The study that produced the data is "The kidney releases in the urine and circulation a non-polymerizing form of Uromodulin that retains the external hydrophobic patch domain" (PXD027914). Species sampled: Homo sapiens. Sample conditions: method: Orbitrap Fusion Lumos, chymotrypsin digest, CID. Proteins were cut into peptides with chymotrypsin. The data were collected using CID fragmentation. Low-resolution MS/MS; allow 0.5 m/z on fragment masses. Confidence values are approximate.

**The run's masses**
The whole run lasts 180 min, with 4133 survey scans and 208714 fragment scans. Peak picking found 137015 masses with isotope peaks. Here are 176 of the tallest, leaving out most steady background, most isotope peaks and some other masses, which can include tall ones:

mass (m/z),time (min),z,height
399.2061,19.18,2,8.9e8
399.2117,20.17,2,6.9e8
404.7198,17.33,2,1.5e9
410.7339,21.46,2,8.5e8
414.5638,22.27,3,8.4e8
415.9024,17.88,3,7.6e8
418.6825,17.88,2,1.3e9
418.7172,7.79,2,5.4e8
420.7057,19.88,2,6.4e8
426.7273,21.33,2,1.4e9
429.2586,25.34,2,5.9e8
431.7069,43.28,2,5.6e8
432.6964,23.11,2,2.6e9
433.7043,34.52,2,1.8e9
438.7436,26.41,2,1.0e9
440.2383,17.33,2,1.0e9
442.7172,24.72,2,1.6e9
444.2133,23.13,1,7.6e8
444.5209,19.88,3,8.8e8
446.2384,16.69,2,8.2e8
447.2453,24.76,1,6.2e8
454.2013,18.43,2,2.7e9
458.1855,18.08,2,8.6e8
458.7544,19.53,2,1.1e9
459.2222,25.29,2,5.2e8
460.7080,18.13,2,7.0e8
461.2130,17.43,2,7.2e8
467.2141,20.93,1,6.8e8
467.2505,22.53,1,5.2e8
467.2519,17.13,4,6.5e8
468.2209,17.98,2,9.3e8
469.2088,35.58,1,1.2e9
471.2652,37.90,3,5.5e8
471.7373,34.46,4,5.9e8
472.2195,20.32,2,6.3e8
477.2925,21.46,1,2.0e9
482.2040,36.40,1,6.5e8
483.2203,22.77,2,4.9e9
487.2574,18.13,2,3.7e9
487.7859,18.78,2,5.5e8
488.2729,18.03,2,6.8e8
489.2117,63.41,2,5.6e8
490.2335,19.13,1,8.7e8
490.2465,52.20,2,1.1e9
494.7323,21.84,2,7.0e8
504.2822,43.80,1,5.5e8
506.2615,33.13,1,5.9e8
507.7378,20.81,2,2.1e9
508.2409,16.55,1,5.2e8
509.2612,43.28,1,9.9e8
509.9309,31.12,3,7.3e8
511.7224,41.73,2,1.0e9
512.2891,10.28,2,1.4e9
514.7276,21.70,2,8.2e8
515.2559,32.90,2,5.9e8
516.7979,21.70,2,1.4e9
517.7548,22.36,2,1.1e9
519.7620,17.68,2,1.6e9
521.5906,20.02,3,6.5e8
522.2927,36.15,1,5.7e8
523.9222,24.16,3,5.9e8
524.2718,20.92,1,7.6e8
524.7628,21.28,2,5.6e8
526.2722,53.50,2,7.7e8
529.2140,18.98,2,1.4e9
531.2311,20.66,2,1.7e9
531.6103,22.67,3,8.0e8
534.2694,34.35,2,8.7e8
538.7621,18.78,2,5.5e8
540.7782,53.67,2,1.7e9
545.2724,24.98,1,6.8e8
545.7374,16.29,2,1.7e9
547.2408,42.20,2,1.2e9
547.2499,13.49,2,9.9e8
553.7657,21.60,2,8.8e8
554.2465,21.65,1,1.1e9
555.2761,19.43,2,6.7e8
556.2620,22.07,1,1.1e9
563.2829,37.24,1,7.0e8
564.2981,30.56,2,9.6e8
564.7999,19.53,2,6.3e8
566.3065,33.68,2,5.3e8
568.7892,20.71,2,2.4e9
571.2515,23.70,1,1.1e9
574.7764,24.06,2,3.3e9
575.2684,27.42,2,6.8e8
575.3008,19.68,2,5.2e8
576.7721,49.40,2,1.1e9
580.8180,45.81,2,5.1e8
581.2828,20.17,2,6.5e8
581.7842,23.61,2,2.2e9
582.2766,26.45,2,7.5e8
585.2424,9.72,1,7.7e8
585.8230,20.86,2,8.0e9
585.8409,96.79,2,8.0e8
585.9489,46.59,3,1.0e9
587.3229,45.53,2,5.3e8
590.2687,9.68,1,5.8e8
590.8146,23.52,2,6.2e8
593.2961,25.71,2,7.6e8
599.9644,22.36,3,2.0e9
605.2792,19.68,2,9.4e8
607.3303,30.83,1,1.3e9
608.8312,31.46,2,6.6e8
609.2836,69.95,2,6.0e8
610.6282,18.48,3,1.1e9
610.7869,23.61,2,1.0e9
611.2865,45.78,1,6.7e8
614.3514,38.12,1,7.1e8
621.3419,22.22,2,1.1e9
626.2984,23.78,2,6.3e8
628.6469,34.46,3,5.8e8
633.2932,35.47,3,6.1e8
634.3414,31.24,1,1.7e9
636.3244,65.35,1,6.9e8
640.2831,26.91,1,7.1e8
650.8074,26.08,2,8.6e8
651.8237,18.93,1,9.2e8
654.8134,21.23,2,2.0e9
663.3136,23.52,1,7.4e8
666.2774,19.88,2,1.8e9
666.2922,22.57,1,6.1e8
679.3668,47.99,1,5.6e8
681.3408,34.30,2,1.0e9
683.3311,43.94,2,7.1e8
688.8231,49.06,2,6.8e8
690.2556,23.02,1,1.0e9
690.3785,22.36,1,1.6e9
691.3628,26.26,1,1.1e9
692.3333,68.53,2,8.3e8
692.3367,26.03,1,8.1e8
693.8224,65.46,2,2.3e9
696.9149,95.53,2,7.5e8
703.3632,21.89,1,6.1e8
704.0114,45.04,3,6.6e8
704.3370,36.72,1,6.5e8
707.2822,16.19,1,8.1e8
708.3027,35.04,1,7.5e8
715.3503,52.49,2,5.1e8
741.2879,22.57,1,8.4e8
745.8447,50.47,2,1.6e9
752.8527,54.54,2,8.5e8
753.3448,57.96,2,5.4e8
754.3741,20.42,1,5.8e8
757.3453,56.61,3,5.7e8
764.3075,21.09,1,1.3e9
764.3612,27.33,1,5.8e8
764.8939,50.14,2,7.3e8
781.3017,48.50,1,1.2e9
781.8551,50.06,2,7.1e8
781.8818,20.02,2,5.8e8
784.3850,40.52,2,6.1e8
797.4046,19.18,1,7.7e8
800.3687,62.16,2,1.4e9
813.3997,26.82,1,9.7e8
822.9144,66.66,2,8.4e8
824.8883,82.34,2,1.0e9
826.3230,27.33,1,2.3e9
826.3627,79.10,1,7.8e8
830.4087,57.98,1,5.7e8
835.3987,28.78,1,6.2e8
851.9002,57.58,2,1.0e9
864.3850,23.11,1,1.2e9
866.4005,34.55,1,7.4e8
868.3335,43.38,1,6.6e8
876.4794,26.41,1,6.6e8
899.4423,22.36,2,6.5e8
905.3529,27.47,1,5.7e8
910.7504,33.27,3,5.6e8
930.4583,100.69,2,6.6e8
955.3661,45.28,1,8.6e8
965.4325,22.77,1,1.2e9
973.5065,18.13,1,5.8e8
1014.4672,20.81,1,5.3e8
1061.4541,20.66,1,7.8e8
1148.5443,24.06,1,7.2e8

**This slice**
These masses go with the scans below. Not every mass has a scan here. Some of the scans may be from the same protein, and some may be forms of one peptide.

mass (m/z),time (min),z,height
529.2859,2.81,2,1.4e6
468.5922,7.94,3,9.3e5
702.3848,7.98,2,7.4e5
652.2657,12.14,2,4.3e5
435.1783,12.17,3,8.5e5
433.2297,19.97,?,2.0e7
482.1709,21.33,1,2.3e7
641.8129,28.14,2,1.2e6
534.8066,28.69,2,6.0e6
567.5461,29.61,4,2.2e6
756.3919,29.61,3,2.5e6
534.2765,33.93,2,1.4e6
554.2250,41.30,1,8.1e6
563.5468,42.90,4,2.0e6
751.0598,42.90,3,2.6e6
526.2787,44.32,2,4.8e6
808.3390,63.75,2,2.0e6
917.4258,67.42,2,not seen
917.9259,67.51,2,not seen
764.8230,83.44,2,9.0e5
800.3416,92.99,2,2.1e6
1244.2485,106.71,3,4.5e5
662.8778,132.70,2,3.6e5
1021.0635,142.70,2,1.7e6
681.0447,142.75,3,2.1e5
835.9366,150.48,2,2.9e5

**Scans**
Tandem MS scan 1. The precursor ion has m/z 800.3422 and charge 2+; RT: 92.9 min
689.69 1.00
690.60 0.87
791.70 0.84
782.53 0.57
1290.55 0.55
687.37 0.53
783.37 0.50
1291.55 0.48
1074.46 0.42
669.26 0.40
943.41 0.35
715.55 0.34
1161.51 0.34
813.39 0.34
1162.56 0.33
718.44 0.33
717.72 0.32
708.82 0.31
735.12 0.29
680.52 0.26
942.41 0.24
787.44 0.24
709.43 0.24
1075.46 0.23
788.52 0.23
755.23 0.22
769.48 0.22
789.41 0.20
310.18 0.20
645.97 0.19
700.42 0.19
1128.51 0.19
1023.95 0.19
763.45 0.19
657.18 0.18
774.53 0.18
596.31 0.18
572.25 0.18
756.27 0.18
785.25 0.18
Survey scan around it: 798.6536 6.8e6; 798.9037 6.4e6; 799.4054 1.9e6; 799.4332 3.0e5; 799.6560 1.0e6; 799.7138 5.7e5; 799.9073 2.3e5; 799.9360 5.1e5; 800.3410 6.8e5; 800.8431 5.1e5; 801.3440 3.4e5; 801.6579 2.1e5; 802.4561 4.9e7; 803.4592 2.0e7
Likeliest peptide: AVGDEWERMSESGF - 99%
Protein: Fibronectin (FN1, P02751)
Labelled peaks: 310.18 = y3, 645.97 = b11++, 657.18 = y6, 715.55 = y12++, 787.44 = b7, 791.70 = precursor-H2O++, 813.39 = y7, 942.41 = y8, 943.41 = b8, 1074.46 = b9, 1075.46 = b9 isotope, 1128.51 = y9, 1161.51 = b10, 1290.55 = b11, 1291.55 = b11 isotope

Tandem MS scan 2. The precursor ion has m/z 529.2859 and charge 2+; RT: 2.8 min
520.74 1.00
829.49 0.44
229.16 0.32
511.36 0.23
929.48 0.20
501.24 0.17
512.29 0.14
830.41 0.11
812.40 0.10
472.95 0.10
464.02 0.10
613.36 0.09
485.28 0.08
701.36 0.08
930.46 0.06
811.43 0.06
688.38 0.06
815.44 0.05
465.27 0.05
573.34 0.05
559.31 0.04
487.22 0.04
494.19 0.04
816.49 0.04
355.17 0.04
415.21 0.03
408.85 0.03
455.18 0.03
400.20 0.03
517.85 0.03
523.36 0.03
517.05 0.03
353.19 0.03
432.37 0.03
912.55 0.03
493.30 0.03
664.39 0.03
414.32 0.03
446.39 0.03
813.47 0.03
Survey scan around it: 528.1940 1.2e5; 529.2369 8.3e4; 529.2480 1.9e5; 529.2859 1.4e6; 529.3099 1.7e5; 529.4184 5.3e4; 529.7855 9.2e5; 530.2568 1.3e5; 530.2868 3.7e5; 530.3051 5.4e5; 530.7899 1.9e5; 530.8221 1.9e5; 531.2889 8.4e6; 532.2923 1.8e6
Likeliest peptide: KNNQKSEPL - 99%
Protein: Fibronectin (FN1, P02751)
Labelled peaks: 229.16 = y2, 464.02 = b8++, 465.27 = y8++, 485.28 = b4, 520.74 = precursor-H2O++, 573.34 = y5, 613.36 = b5, 701.36 = y6, 811.43 = b7-H2O, 812.40 = b7-NH3, 813.47 = b7-NH3 isotope, 815.44 = y7, 829.49 = b7, 830.41 = b7 isotope, 912.55 = y8-NH3, 929.48 = y8, 930.46 = y8 isotope

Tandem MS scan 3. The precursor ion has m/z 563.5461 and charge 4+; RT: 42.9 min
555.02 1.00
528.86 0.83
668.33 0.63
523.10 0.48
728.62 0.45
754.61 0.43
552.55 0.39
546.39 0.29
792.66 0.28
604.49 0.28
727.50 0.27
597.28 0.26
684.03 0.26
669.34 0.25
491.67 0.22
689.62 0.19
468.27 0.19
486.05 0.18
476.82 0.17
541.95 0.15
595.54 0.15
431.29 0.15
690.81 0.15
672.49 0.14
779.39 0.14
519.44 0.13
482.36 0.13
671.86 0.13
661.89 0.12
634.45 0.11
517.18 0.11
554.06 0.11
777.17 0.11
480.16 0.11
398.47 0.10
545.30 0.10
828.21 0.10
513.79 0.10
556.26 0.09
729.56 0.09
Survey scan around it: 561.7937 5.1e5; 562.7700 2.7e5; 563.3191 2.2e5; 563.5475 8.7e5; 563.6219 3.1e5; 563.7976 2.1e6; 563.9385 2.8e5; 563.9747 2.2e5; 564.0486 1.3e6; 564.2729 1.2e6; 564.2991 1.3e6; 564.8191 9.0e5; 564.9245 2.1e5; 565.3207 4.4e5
Likeliest peptide: GKDLMEKVKSPELQAEAKSY - 99%
Protein: Apolipoprotein A-II (APOA2, P02652)
Labelled peaks: 468.27 = y4, 528.86 = b14+++, 545.30 = b5, 552.55 = b15+++, 597.28 = y5, 668.33 = y6, 669.34 = y6 isotope, 671.86 = b12++, 728.62 = b13++, 779.39 = y7-NH3, 792.66 = b14++, 828.21 = b15++

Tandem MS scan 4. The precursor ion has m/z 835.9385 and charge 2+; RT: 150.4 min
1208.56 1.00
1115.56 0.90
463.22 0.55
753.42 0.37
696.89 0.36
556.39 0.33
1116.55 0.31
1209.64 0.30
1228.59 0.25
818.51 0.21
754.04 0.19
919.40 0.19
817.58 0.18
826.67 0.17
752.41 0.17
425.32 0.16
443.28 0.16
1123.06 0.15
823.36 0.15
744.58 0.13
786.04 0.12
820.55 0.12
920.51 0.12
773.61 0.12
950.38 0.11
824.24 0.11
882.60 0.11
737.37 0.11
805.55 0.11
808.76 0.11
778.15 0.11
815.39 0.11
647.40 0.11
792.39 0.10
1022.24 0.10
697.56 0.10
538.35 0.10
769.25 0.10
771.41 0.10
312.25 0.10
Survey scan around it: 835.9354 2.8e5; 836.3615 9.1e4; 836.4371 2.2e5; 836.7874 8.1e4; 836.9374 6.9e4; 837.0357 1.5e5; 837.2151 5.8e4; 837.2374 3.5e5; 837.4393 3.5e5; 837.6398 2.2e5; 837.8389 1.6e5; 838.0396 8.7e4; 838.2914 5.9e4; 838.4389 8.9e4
Likeliest peptide: N[Deamidated]ITILPVDNQVPEAF - 80%
Protein: FRAS1-related extracellular matrix protein 1 (FREM1, Q5H8C1), if the peptide is right
Labelled peaks: 312.25 = b3-H2O, 425.32 = b4-H2O, 443.28 = b4, 463.22 = y4, 538.35 = b5-H2O, 556.39 = b5, 752.41 = b7, 919.40 = y8, 920.51 = y8 isotope, 1115.56 = y10, 1116.55 = y10 isotope, 1208.56 = b11, 1209.64 = b11 isotope, 1228.59 = y11

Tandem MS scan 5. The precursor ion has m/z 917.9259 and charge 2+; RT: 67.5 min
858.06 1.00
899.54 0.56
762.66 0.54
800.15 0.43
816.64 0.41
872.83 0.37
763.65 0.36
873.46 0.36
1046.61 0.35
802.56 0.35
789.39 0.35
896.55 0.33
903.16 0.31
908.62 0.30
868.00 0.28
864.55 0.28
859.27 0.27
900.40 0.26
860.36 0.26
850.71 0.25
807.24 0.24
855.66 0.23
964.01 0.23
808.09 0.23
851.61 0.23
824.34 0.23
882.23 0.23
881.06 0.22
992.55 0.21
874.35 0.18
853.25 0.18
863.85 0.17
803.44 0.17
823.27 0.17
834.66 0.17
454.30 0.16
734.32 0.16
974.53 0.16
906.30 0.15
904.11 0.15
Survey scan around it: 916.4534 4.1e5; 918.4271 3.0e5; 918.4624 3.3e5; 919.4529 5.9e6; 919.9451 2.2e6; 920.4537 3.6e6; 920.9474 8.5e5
Likeliest peptide: unknown

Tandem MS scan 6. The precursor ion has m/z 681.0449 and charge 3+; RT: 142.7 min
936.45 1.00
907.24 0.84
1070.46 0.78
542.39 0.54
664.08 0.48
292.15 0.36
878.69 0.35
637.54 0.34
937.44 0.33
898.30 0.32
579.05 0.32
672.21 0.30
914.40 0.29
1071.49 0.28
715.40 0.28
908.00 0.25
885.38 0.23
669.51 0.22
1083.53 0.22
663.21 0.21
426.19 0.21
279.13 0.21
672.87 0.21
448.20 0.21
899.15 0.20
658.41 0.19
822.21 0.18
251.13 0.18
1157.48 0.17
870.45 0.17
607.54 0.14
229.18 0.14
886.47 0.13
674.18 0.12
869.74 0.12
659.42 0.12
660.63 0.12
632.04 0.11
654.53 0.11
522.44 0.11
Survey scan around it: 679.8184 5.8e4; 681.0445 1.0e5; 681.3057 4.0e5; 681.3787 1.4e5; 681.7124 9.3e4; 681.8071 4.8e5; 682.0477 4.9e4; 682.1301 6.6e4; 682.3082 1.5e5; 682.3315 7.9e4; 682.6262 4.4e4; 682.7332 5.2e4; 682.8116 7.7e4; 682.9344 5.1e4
Likeliest peptide: TGKTITDVINIGIGGSDLGPL - 90%
Protein: Glucose-6-phosphate isomerase (GPI, P06744)
Labelled peaks: 229.18 = y2, 251.13 = b5++, 522.44 = b10++, 579.05 = b11++, 607.54 = b12++, 658.41 = y7, 664.08 = b13++, 715.40 = y8, 822.21 = b17++, 878.69 = b18++, 885.38 = y10, 886.47 = y10 isotope, 907.24 = b19++

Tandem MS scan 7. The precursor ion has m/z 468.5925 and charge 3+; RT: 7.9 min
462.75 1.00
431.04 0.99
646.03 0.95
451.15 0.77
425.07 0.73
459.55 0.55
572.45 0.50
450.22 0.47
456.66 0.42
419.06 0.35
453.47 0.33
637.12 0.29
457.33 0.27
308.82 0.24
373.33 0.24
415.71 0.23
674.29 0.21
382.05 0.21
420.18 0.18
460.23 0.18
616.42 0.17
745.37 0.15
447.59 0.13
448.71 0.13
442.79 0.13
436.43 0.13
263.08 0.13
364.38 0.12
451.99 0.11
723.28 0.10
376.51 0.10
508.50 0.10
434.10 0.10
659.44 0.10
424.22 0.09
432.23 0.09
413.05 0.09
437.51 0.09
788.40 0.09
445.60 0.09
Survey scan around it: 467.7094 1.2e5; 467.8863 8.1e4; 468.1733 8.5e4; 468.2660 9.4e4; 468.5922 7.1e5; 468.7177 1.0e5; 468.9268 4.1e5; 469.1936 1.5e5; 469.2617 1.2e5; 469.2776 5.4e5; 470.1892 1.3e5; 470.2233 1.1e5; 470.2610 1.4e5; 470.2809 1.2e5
Likeliest peptide: RGKSTEEARKEL - 99%
Protein: Glucose-6-phosphate isomerase (GPI, P06744)
Labelled peaks: 308.82 = y5++, 373.33 = y6++, 425.07 = b11+++, 462.75 = precursor-H2O+++, 508.50 = b9++, 572.45 = b10++, 616.42 = y5, 637.12 = b11++, 659.44 = b6, 745.37 = y6, 788.40 = b7

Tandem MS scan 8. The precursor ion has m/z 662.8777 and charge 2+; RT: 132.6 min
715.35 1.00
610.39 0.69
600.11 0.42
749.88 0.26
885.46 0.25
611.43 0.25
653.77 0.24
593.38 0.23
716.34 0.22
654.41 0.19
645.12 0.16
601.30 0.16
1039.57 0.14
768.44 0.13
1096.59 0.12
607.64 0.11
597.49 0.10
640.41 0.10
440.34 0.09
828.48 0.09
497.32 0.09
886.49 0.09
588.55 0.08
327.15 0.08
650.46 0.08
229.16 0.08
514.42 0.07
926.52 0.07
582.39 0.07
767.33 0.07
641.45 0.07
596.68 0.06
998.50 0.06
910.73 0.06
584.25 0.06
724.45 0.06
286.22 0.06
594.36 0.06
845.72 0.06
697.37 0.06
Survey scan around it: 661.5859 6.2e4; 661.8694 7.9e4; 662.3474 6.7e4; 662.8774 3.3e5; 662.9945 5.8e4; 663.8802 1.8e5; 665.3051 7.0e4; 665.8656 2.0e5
Against scan 6, the neutral mass is about 716.37 Da lighter. The peaks in common include that scan's y2, y8 and y10.
Likeliest peptide: VINIGIGGSDLGPL - 99%
Protein: Glucose-6-phosphate isomerase (GPI, P06744)
Labelled peaks: 229.16 = y2, 286.22 = y3, 327.15 = b3, 440.34 = b4, 497.32 = b5, 514.42 = y5, 582.39 = a6, 584.25 = y6-NH3, 593.38 = b6-NH3, 594.36 = b6-NH3 isotope, 601.30 = y6, 610.39 = b6, 611.43 = b6 isotope, 640.41 = y7-H2O, 650.46 = b7-NH3, 653.77 = precursor-H2O++, 697.37 = y8-H2O, 715.35 = y8, 716.34 = y8 isotope, 724.45 = b8, 828.48 = y9, 885.46 = y10, 886.49 = y10 isotope, 926.52 = b10, 998.50 = y11, 1039.57 = b11, 1096.59 = b12

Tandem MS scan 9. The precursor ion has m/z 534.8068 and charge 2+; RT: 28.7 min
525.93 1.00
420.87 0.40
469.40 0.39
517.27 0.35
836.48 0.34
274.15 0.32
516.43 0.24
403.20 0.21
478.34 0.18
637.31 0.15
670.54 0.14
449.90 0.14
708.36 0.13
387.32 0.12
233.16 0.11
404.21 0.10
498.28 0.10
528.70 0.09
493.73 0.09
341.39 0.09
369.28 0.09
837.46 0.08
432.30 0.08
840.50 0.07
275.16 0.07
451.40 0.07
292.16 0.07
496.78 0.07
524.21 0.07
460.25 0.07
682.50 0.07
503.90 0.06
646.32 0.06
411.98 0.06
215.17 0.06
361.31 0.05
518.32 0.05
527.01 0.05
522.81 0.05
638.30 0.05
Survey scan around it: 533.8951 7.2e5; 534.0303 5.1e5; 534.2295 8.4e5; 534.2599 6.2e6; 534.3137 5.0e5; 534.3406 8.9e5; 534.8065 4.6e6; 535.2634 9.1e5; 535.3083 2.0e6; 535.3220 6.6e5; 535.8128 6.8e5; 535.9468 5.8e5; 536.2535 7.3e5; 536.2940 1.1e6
Likeliest peptide: IDGTHIAKTL - 99%
Protein: Glucose-6-phosphate isomerase (GPI, P06744)
Labelled peaks: 215.17 = y2-H2O, 233.16 = y2, 361.31 = y3, 369.28 = b4-H2O, 387.32 = b4, 420.87 = y8++, 432.30 = y4, 469.40 = b9++ or y9-H2O++, 478.34 = y9++, 524.21 = b5, 525.93 = precursor-H2O++, 637.31 = b6, 638.30 = b6 isotope, 682.50 = y6, 708.36 = b7, 836.48 = b8, 837.46 = b8 isotope, 840.50 = y8

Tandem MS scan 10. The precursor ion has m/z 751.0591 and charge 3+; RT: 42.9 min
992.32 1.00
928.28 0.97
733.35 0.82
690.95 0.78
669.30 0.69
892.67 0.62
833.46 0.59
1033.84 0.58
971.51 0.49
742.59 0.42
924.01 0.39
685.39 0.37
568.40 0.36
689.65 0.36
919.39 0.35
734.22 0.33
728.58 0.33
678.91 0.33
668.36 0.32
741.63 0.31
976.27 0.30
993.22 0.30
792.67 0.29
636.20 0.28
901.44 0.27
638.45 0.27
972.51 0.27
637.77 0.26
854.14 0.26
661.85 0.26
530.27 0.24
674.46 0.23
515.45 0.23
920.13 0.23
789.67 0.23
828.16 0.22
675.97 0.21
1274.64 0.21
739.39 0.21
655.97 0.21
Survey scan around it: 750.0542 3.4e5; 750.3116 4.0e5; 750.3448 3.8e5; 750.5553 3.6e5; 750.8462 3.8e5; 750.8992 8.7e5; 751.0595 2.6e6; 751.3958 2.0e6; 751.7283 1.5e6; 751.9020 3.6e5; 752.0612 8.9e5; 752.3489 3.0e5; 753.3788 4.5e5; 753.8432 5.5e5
The same neutral mass as scan 3, in a different charge state and at about the same time. The peaks in common include that scan's b13++, b14++, b15++ and y6.
Likeliest peptide: GKDLMEKVKSPELQAEAKSY - 99%
Protein: Apolipoprotein A-II (APOA2, P02652)
Labelled peaks: 515.45 = b9++, 568.40 = y10++, 661.85 = b18+++, 668.36 = y6, 674.46 = b6, 675.97 = y12++, 689.65 = y18+++, 690.95 = b19+++, 728.58 = b13++, 789.67 = y14++, 792.67 = b14++, 828.16 = b15++, 854.14 = y15++, 892.67 = b16++, 901.44 = b8, 919.39 = y16++, 928.28 = b17++, 976.27 = y17++, 992.32 = b18++, 1033.84 = y18++

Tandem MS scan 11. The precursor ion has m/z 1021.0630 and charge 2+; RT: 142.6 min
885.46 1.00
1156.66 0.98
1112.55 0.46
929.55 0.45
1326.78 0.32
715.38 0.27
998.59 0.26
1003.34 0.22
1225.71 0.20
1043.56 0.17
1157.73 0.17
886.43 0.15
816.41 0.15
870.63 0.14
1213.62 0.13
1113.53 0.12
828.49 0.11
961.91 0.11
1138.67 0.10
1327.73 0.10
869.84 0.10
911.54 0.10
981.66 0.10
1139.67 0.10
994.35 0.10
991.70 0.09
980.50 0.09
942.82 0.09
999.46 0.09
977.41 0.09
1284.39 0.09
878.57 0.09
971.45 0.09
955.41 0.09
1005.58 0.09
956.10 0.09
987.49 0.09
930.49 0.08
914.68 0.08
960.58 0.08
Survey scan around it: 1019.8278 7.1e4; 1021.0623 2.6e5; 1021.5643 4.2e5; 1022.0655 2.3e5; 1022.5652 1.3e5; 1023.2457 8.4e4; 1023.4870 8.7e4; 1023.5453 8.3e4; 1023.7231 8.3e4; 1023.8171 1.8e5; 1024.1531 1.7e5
Against scan 8, this peptide measures about 716.37 Da heavier. Recurring here: that scan's y8, y9, y10 and y11. Moved by the same mass: that scan's b3 to 1043.56 (b10 here), b4 to 1156.66 (b11 here), b5 to 1213.62 (b12 here), b6 to 1326.78 (b13 here).
Likeliest peptide: TGKTITDVINIGIGGSDLGPL - 90%
Protein: Glucose-6-phosphate isomerase (GPI, P06744)
Labelled peaks: 715.38 = y8, 816.41 = b8, 828.49 = y9, 885.46 = y10, 886.43 = y10 isotope, 911.54 = b9-H2O, 929.55 = b9, 930.49 = b9 isotope, 980.50 = y11-H2O, 998.59 = y11, 999.46 = y11 isotope, 1043.56 = b10, 1112.55 = y12, 1113.53 = y12 isotope, 1138.67 = b11-H2O, 1156.66 = b11, 1157.73 = b11 isotope, 1213.62 = b12, 1225.71 = y13, 1326.78 = b13, 1327.73 = b13 isotope

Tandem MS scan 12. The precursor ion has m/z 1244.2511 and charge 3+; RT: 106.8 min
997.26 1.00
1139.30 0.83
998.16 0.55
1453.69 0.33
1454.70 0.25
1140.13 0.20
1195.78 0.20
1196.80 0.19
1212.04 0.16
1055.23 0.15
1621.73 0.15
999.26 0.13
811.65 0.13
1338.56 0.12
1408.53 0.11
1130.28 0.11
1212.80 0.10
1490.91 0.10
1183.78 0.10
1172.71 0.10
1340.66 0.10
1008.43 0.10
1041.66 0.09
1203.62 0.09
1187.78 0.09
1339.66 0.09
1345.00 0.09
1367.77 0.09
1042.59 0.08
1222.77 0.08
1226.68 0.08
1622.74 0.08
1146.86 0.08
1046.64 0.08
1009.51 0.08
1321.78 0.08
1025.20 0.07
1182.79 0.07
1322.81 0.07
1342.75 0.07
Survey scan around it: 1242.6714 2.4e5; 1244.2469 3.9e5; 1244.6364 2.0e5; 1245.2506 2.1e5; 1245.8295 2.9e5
Likeliest peptide: VTHPGYDTGNGIQLPGTSGQQPSVGQQM[Oxidation]IFEEHGF as its M+1 isotope - 60%
Protein: Fibronectin (FN1, P02751), if the peptide is right
Labelled peaks: 811.65 = y14++, 1055.23 = b21++, 1139.30 = y21++, 1146.86 = b23++, 1187.78 = b24-H2O++, 1195.78 = y22++, 1338.56 = y11, 1339.66 = y11 isotope, 1340.66 = b13, 1453.69 = b14, 1454.70 = b14 isotope, 1621.73 = y14, 1622.74 = y14 isotope

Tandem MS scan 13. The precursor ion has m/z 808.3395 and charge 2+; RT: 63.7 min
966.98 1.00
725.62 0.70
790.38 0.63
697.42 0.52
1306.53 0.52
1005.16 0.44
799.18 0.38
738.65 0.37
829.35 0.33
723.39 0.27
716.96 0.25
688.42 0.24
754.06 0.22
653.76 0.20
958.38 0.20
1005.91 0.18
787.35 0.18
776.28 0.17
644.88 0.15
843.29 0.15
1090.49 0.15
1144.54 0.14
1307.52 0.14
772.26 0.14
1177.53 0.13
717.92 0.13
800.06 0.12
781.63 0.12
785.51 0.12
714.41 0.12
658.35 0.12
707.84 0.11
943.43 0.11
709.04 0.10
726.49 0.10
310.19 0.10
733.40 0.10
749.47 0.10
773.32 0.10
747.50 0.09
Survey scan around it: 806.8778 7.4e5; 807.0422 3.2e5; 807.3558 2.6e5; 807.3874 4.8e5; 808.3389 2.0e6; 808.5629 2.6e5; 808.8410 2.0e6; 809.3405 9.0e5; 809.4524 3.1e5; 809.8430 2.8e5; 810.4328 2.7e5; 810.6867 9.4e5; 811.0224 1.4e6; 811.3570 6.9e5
Compared with scan 1, this peptide measures about 15.99 Da heavier. The peaks in common include scan 1's b7, b8 and y3. Shifted by that mass, divided by the ion's charge: scan 1's b9 to 1090.49, b10 to 1177.53, b11 to 1306.53, b11++ to 653.76, y7 to 829.35.
Likeliest peptide: AVGDEWERM[Oxidation]SESGF - 99%
Protein: Fibronectin (FN1, P02751)
Labelled peaks: 310.19 = y3, 653.76 = b11++, 658.35 = b6, 697.42 = b12++, 714.41 = y12-H2O++, 723.39 = y12++, 787.35 = b7, 799.18 = precursor-H2O++, 829.35 = y7, 943.43 = b8, 958.38 = y8, 1090.49 = b9, 1144.54 = y9, 1177.53 = b10, 1306.53 = b11, 1307.52 = b11 isotope

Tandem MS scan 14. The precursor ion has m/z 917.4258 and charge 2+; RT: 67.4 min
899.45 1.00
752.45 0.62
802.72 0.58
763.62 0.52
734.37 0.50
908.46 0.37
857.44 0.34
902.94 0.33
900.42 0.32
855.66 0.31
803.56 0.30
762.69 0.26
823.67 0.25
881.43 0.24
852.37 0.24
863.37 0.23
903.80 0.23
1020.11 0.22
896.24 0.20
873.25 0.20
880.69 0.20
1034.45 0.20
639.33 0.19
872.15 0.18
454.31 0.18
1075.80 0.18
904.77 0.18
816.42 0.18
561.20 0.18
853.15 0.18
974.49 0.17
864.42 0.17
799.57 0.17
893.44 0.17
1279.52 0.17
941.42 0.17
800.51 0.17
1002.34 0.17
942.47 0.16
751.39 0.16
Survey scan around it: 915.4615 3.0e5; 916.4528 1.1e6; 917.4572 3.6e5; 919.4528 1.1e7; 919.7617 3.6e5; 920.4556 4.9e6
Likeliest peptide: TTSVLDC[Carbamidomethyl]EEDETPKPL - 50%
Protein: FRAS1-related extracellular matrix protein 1 (FREM1, Q5H8C1), if the peptide is right
Labelled peaks: 454.31 = y4, 799.57 = y7, 816.42 = y14++, 908.46 = precursor-H2O++, 1279.52 = b11

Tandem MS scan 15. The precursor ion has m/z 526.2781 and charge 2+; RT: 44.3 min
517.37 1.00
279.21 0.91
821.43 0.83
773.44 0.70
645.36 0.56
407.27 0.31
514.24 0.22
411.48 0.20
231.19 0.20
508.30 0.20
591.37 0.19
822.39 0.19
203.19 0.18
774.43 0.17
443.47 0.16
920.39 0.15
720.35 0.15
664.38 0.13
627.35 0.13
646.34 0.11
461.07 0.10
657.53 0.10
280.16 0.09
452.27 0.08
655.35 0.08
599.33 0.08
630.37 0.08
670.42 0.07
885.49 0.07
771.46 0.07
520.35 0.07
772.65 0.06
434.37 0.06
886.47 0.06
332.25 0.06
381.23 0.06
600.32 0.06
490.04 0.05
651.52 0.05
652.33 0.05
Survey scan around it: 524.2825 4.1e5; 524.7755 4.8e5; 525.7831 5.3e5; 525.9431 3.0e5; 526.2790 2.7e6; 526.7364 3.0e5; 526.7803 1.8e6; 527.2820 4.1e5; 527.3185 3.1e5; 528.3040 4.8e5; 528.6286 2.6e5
Likeliest peptide: MVTEALKPY - 99%
Protein: Glucose-6-phosphate isomerase (GPI, P06744)
Labelled peaks: 203.19 = a2, 231.19 = b2, 279.21 = y2, 332.25 = b3, 407.27 = y3, 411.48 = y7++, 461.07 = y8++ or b4, 514.24 = b5-H2O, 517.37 = precursor-H2O++, 520.35 = y4, 591.37 = y5, 627.35 = b6-H2O, 645.36 = b6, 646.34 = b6 isotope, 720.35 = y6, 773.44 = b7, 774.43 = b7 isotope, 821.43 = y7, 822.39 = y7 isotope, 920.39 = y8

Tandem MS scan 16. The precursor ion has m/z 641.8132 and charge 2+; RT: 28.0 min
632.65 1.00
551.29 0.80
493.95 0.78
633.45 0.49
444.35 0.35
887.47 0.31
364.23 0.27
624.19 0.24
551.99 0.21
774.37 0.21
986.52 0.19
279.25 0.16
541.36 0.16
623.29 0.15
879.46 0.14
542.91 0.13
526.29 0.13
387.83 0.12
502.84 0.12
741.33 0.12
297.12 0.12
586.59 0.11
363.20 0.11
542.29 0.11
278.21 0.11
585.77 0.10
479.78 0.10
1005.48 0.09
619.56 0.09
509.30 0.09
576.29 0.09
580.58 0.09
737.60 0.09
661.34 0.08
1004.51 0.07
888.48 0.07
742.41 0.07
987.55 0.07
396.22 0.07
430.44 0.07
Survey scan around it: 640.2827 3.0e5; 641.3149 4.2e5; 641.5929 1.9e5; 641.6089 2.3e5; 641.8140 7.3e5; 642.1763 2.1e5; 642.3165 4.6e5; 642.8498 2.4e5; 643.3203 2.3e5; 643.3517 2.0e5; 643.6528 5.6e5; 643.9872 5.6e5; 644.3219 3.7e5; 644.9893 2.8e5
Likeliest peptide: NTNHGHILVDY - 99%
Protein: Glucose-6-phosphate isomerase (GPI, P06744)
Labelled peaks: 297.12 = y2, 387.83 = b7++, 396.22 = y3, 444.35 = b8++, 493.95 = b9++, 509.30 = y4, 551.29 = b10++, 632.65 = precursor-H2O++, 661.34 = b6, 741.33 = y6-H2O, 742.41 = y6-H2O isotope, 774.37 = b7, 887.47 = b8, 888.48 = b8 isotope, 986.52 = b9, 987.55 = b9 isotope

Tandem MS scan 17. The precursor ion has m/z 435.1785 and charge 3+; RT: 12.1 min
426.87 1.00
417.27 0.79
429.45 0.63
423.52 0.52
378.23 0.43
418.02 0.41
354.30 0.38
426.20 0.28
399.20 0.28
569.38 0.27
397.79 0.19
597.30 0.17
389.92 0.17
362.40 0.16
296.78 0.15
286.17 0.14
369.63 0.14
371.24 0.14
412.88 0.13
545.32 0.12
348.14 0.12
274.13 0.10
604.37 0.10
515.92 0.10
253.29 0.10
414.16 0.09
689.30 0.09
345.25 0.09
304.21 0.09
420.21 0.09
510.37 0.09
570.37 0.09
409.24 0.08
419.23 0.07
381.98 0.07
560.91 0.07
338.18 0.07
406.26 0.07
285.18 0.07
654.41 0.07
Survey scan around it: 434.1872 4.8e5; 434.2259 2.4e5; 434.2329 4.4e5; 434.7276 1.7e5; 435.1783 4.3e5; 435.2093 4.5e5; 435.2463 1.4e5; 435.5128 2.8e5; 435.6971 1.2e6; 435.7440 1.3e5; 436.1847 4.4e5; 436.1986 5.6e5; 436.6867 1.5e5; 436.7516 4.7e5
Likeliest peptide: HHDDSDSTKDF - 99%
Protein: FRAS1-related extracellular matrix protein 1 (FREM1, Q5H8C1)
Labelled peaks: 253.29 = b4++, 296.78 = b5++, 345.25 = b6-H2O++, 354.30 = b6++, 397.79 = b7++, 409.24 = y3, 429.45 = precursor-H2O+++, 510.37 = y4, 560.91 = b10-H2O++, 597.30 = y5

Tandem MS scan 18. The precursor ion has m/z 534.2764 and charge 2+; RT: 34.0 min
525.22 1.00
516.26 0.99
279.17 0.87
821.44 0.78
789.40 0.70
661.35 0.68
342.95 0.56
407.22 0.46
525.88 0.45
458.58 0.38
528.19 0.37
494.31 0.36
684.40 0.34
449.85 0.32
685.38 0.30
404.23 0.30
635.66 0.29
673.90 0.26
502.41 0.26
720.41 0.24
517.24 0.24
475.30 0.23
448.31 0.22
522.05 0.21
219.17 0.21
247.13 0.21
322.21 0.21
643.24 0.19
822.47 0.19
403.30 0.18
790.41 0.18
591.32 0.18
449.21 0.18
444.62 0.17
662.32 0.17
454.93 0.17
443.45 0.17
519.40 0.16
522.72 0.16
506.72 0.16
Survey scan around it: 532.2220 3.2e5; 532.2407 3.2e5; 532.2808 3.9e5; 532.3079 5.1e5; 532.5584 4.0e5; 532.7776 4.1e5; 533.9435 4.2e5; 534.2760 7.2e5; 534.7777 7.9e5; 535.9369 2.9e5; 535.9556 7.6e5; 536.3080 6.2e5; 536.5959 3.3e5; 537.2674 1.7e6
Against scan 15, this peptide measures about 16.00 Da heavier. Recurring here: that scan's y2, y3, y5, y6 and y7. Shifted by that mass: scan 15's b2 to 247.13, b6 to 661.35, b7 to 789.40.
Likeliest peptide: M[Oxidation]VTEALKPY - 99%
Protein: Glucose-6-phosphate isomerase (GPI, P06744)
Labelled peaks: 219.17 = a2, 247.13 = b2, 279.17 = y2, 407.22 = y3, 525.22 = precursor-H2O++, 591.32 = y5, 643.24 = b6-H2O, 661.35 = b6, 662.32 = b6 isotope, 720.41 = y6, 789.40 = b7, 790.41 = b7 isotope, 821.44 = y7, 822.47 = y7 isotope

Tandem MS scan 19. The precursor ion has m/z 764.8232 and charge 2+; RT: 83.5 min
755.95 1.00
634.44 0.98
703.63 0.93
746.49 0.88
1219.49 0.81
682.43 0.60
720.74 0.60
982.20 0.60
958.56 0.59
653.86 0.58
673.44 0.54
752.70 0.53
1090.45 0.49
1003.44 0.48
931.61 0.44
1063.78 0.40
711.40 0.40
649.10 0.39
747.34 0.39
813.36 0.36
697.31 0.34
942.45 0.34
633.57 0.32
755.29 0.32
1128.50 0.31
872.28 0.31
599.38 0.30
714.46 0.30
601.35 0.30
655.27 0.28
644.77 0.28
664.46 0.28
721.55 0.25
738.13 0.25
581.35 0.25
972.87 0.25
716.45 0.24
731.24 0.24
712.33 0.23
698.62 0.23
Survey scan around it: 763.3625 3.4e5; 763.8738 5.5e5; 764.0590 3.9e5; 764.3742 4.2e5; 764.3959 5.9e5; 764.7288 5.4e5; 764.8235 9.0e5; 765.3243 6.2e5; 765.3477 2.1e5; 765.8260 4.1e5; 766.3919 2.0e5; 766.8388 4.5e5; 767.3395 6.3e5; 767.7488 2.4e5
Relative to scan 1, the neutral mass is about 71.04 Da lighter. Shared peaks include that scan's y7, y8 and y9. Moved by the same mass: scan 1's b9 to 1003.44 (b8 here), b10 to 1090.45 (b9 here), b11 to 1219.49 (b10 here).
Likeliest peptide: VGDEWERMSESGF - 99%
Protein: Fibronectin (FN1, P02751)
Labelled peaks: 755.95 = precursor-H2O++, 813.36 = y7, 942.45 = y8, 1003.44 = b8, 1090.45 = b9, 1128.50 = y9, 1219.49 = b10

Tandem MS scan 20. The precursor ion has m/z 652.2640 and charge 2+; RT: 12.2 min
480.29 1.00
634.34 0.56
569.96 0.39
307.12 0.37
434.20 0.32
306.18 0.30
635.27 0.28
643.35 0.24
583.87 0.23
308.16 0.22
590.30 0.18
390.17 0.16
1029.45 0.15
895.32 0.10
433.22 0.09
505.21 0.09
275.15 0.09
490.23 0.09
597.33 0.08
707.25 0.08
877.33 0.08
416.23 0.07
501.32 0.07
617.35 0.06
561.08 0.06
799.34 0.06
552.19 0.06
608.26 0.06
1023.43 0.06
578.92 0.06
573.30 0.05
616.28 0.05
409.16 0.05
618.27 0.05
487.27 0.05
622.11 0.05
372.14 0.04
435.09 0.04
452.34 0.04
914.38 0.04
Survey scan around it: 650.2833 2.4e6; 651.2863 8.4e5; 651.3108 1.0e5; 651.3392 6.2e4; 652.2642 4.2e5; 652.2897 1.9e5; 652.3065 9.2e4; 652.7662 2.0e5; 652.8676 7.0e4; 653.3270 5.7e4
Likeliest peptide: HHDDSDSTKDF - 99%
Protein: FRAS1-related extracellular matrix protein 1 (FREM1, Q5H8C1)
Labelled peaks: 275.15 = b2, 372.14 = b3-H2O, 390.17 = b3, 409.16 = y3, 487.27 = b4-H2O, 505.21 = b4, 569.96 = b10++, 583.87 = y10++, 597.33 = y5, 643.35 = precursor-H2O++, 707.25 = b6, 799.34 = y7, 877.33 = b8-H2O, 895.32 = b8, 914.38 = y8, 1023.43 = b9, 1029.45 = y9

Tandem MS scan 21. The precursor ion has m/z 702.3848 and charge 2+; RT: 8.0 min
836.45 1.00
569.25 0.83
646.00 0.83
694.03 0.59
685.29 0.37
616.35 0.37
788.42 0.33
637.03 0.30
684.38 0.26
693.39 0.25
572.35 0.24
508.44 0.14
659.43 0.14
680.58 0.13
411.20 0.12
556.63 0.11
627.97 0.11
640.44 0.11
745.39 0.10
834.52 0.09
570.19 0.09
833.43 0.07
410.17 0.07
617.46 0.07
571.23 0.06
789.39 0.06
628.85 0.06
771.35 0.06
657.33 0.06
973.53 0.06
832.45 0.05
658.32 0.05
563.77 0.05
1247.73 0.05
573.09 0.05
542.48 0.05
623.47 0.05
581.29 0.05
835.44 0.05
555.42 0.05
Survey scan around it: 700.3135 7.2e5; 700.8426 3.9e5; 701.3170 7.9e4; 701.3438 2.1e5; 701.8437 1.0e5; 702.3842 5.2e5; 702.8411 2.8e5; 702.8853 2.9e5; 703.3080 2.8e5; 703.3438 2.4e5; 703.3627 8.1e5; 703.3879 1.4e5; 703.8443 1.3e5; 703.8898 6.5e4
Same neutral mass as scan 7, at another charge and at about the same time. Shared peaks include that scan's b6, b7, b9++, b10++, b11++, y5 and y6.
Likeliest peptide: RGKSTEEARKEL - 99%
Protein: Glucose-6-phosphate isomerase (GPI, P06744)
Labelled peaks: 411.20 = b4-H2O, 508.44 = b9++, 572.35 = b10++, 616.35 = y5, 617.46 = y5 isotope, 637.03 = b11++, 659.43 = b6, 693.39 = precursor-H2O++, 745.39 = y6, 771.35 = b7-NH3, 788.42 = b7, 789.39 = b7 isotope, 1247.73 = y11

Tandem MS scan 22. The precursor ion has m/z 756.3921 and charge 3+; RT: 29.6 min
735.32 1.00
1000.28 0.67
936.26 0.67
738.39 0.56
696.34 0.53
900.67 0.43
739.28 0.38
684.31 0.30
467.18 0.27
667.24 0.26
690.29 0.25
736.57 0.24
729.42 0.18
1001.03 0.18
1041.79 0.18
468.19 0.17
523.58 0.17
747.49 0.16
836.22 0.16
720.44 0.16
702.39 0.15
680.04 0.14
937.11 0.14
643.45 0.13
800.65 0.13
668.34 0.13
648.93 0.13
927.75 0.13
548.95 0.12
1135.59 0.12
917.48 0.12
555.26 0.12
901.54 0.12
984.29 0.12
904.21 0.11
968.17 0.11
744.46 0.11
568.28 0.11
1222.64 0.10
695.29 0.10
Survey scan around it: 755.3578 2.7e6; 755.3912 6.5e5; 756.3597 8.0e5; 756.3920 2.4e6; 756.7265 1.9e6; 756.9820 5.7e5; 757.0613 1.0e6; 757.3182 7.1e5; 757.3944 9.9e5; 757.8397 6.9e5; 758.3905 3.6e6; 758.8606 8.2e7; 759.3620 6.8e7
Against scan 10, the neutral mass is about 16.00 Da heavier. Recurring here: scan 10's y10++. Shifted by that mass, divided by the ion's charge: scan 10's b6 to 690.29, b8 to 917.48, b9++ to 523.58, b14++ to 800.65, b15++ to 836.22.
Likeliest peptide: GKDLM[Oxidation]EKVKSPELQAEAKSY - 99%
Protein: Apolipoprotein A-II (APOA2, P02652)
Labelled peaks: 523.58 = b9++, 568.28 = y10++, 680.04 = b12++, 690.29 = b6, 696.34 = b19+++, 800.65 = b14++, 836.22 = b15++, 900.67 = b16++, 917.48 = b8, 936.26 = b17++, 984.29 = y17++, 1000.28 = b18++, 1041.79 = y18++, 1135.59 = y10, 1222.64 = y11

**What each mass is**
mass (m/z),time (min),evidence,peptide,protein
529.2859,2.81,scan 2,KNNQKSEPL,FN1
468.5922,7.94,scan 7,RGKSTEEARKEL,GPI
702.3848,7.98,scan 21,RGKSTEEARKEL,GPI
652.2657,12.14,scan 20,HHDDSDSTKDF,FREM1
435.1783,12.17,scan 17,HHDDSDSTKDF,FREM1
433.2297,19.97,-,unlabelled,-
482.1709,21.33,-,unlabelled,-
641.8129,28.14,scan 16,NTNHGHILVDY,GPI
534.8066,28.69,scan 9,IDGTHIAKTL,GPI
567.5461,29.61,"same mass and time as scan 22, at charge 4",GKDLM[Oxidation]EKVKSPELQAEAKSY,APOA2
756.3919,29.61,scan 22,GKDLM[Oxidation]EKVKSPELQAEAKSY,APOA2
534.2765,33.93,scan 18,M[Oxidation]VTEALKPY,GPI
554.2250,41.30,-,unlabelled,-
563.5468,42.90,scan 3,GKDLMEKVKSPELQAEAKSY,APOA2
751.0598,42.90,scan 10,GKDLMEKVKSPELQAEAKSY,APOA2
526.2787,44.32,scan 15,MVTEALKPY,GPI
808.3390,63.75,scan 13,AVGDEWERM[Oxidation]SESGF,FN1
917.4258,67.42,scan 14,TTSVLDC[Carbamidomethyl]EEDETPKPL (uncertain),"FREM1, if the peptide is right"
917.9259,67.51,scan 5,unlabelled,-
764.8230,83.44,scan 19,VGDEWERMSESGF,FN1
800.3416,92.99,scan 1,AVGDEWERMSESGF,FN1
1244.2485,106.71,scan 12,VTHPGYDTGNGIQLPGTSGQQPSVGQQM[Oxidation]IFEEHGF as its M+1 isotope (uncertain),"FN1, if the peptide is right"
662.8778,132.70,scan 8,VINIGIGGSDLGPL,GPI
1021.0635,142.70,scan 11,TGKTITDVINIGIGGSDLGPL,GPI
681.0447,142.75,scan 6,TGKTITDVINIGIGGSDLGPL,GPI
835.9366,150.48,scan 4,N[Deamidated]ITILPVDNQVPEAF (uncertain),"FREM1, if the peptide is right"

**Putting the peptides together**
- Scans 1, 2, 13 and 19: 3 peptides of Fibronectin (FN1, P02751). These scans cover residues 2068-2076 and 2307-2320 of its 2477 residues. Scan 12 may belong here too.
- Scans 6, 7, 8, 9, 11, 15, 16, 18 and 21: 6 peptides of Glucose-6-phosphate isomerase (GPI, P06744). These scans cover residues 45-55, 145-174, 187-196 and 438-449 of its 558 residues.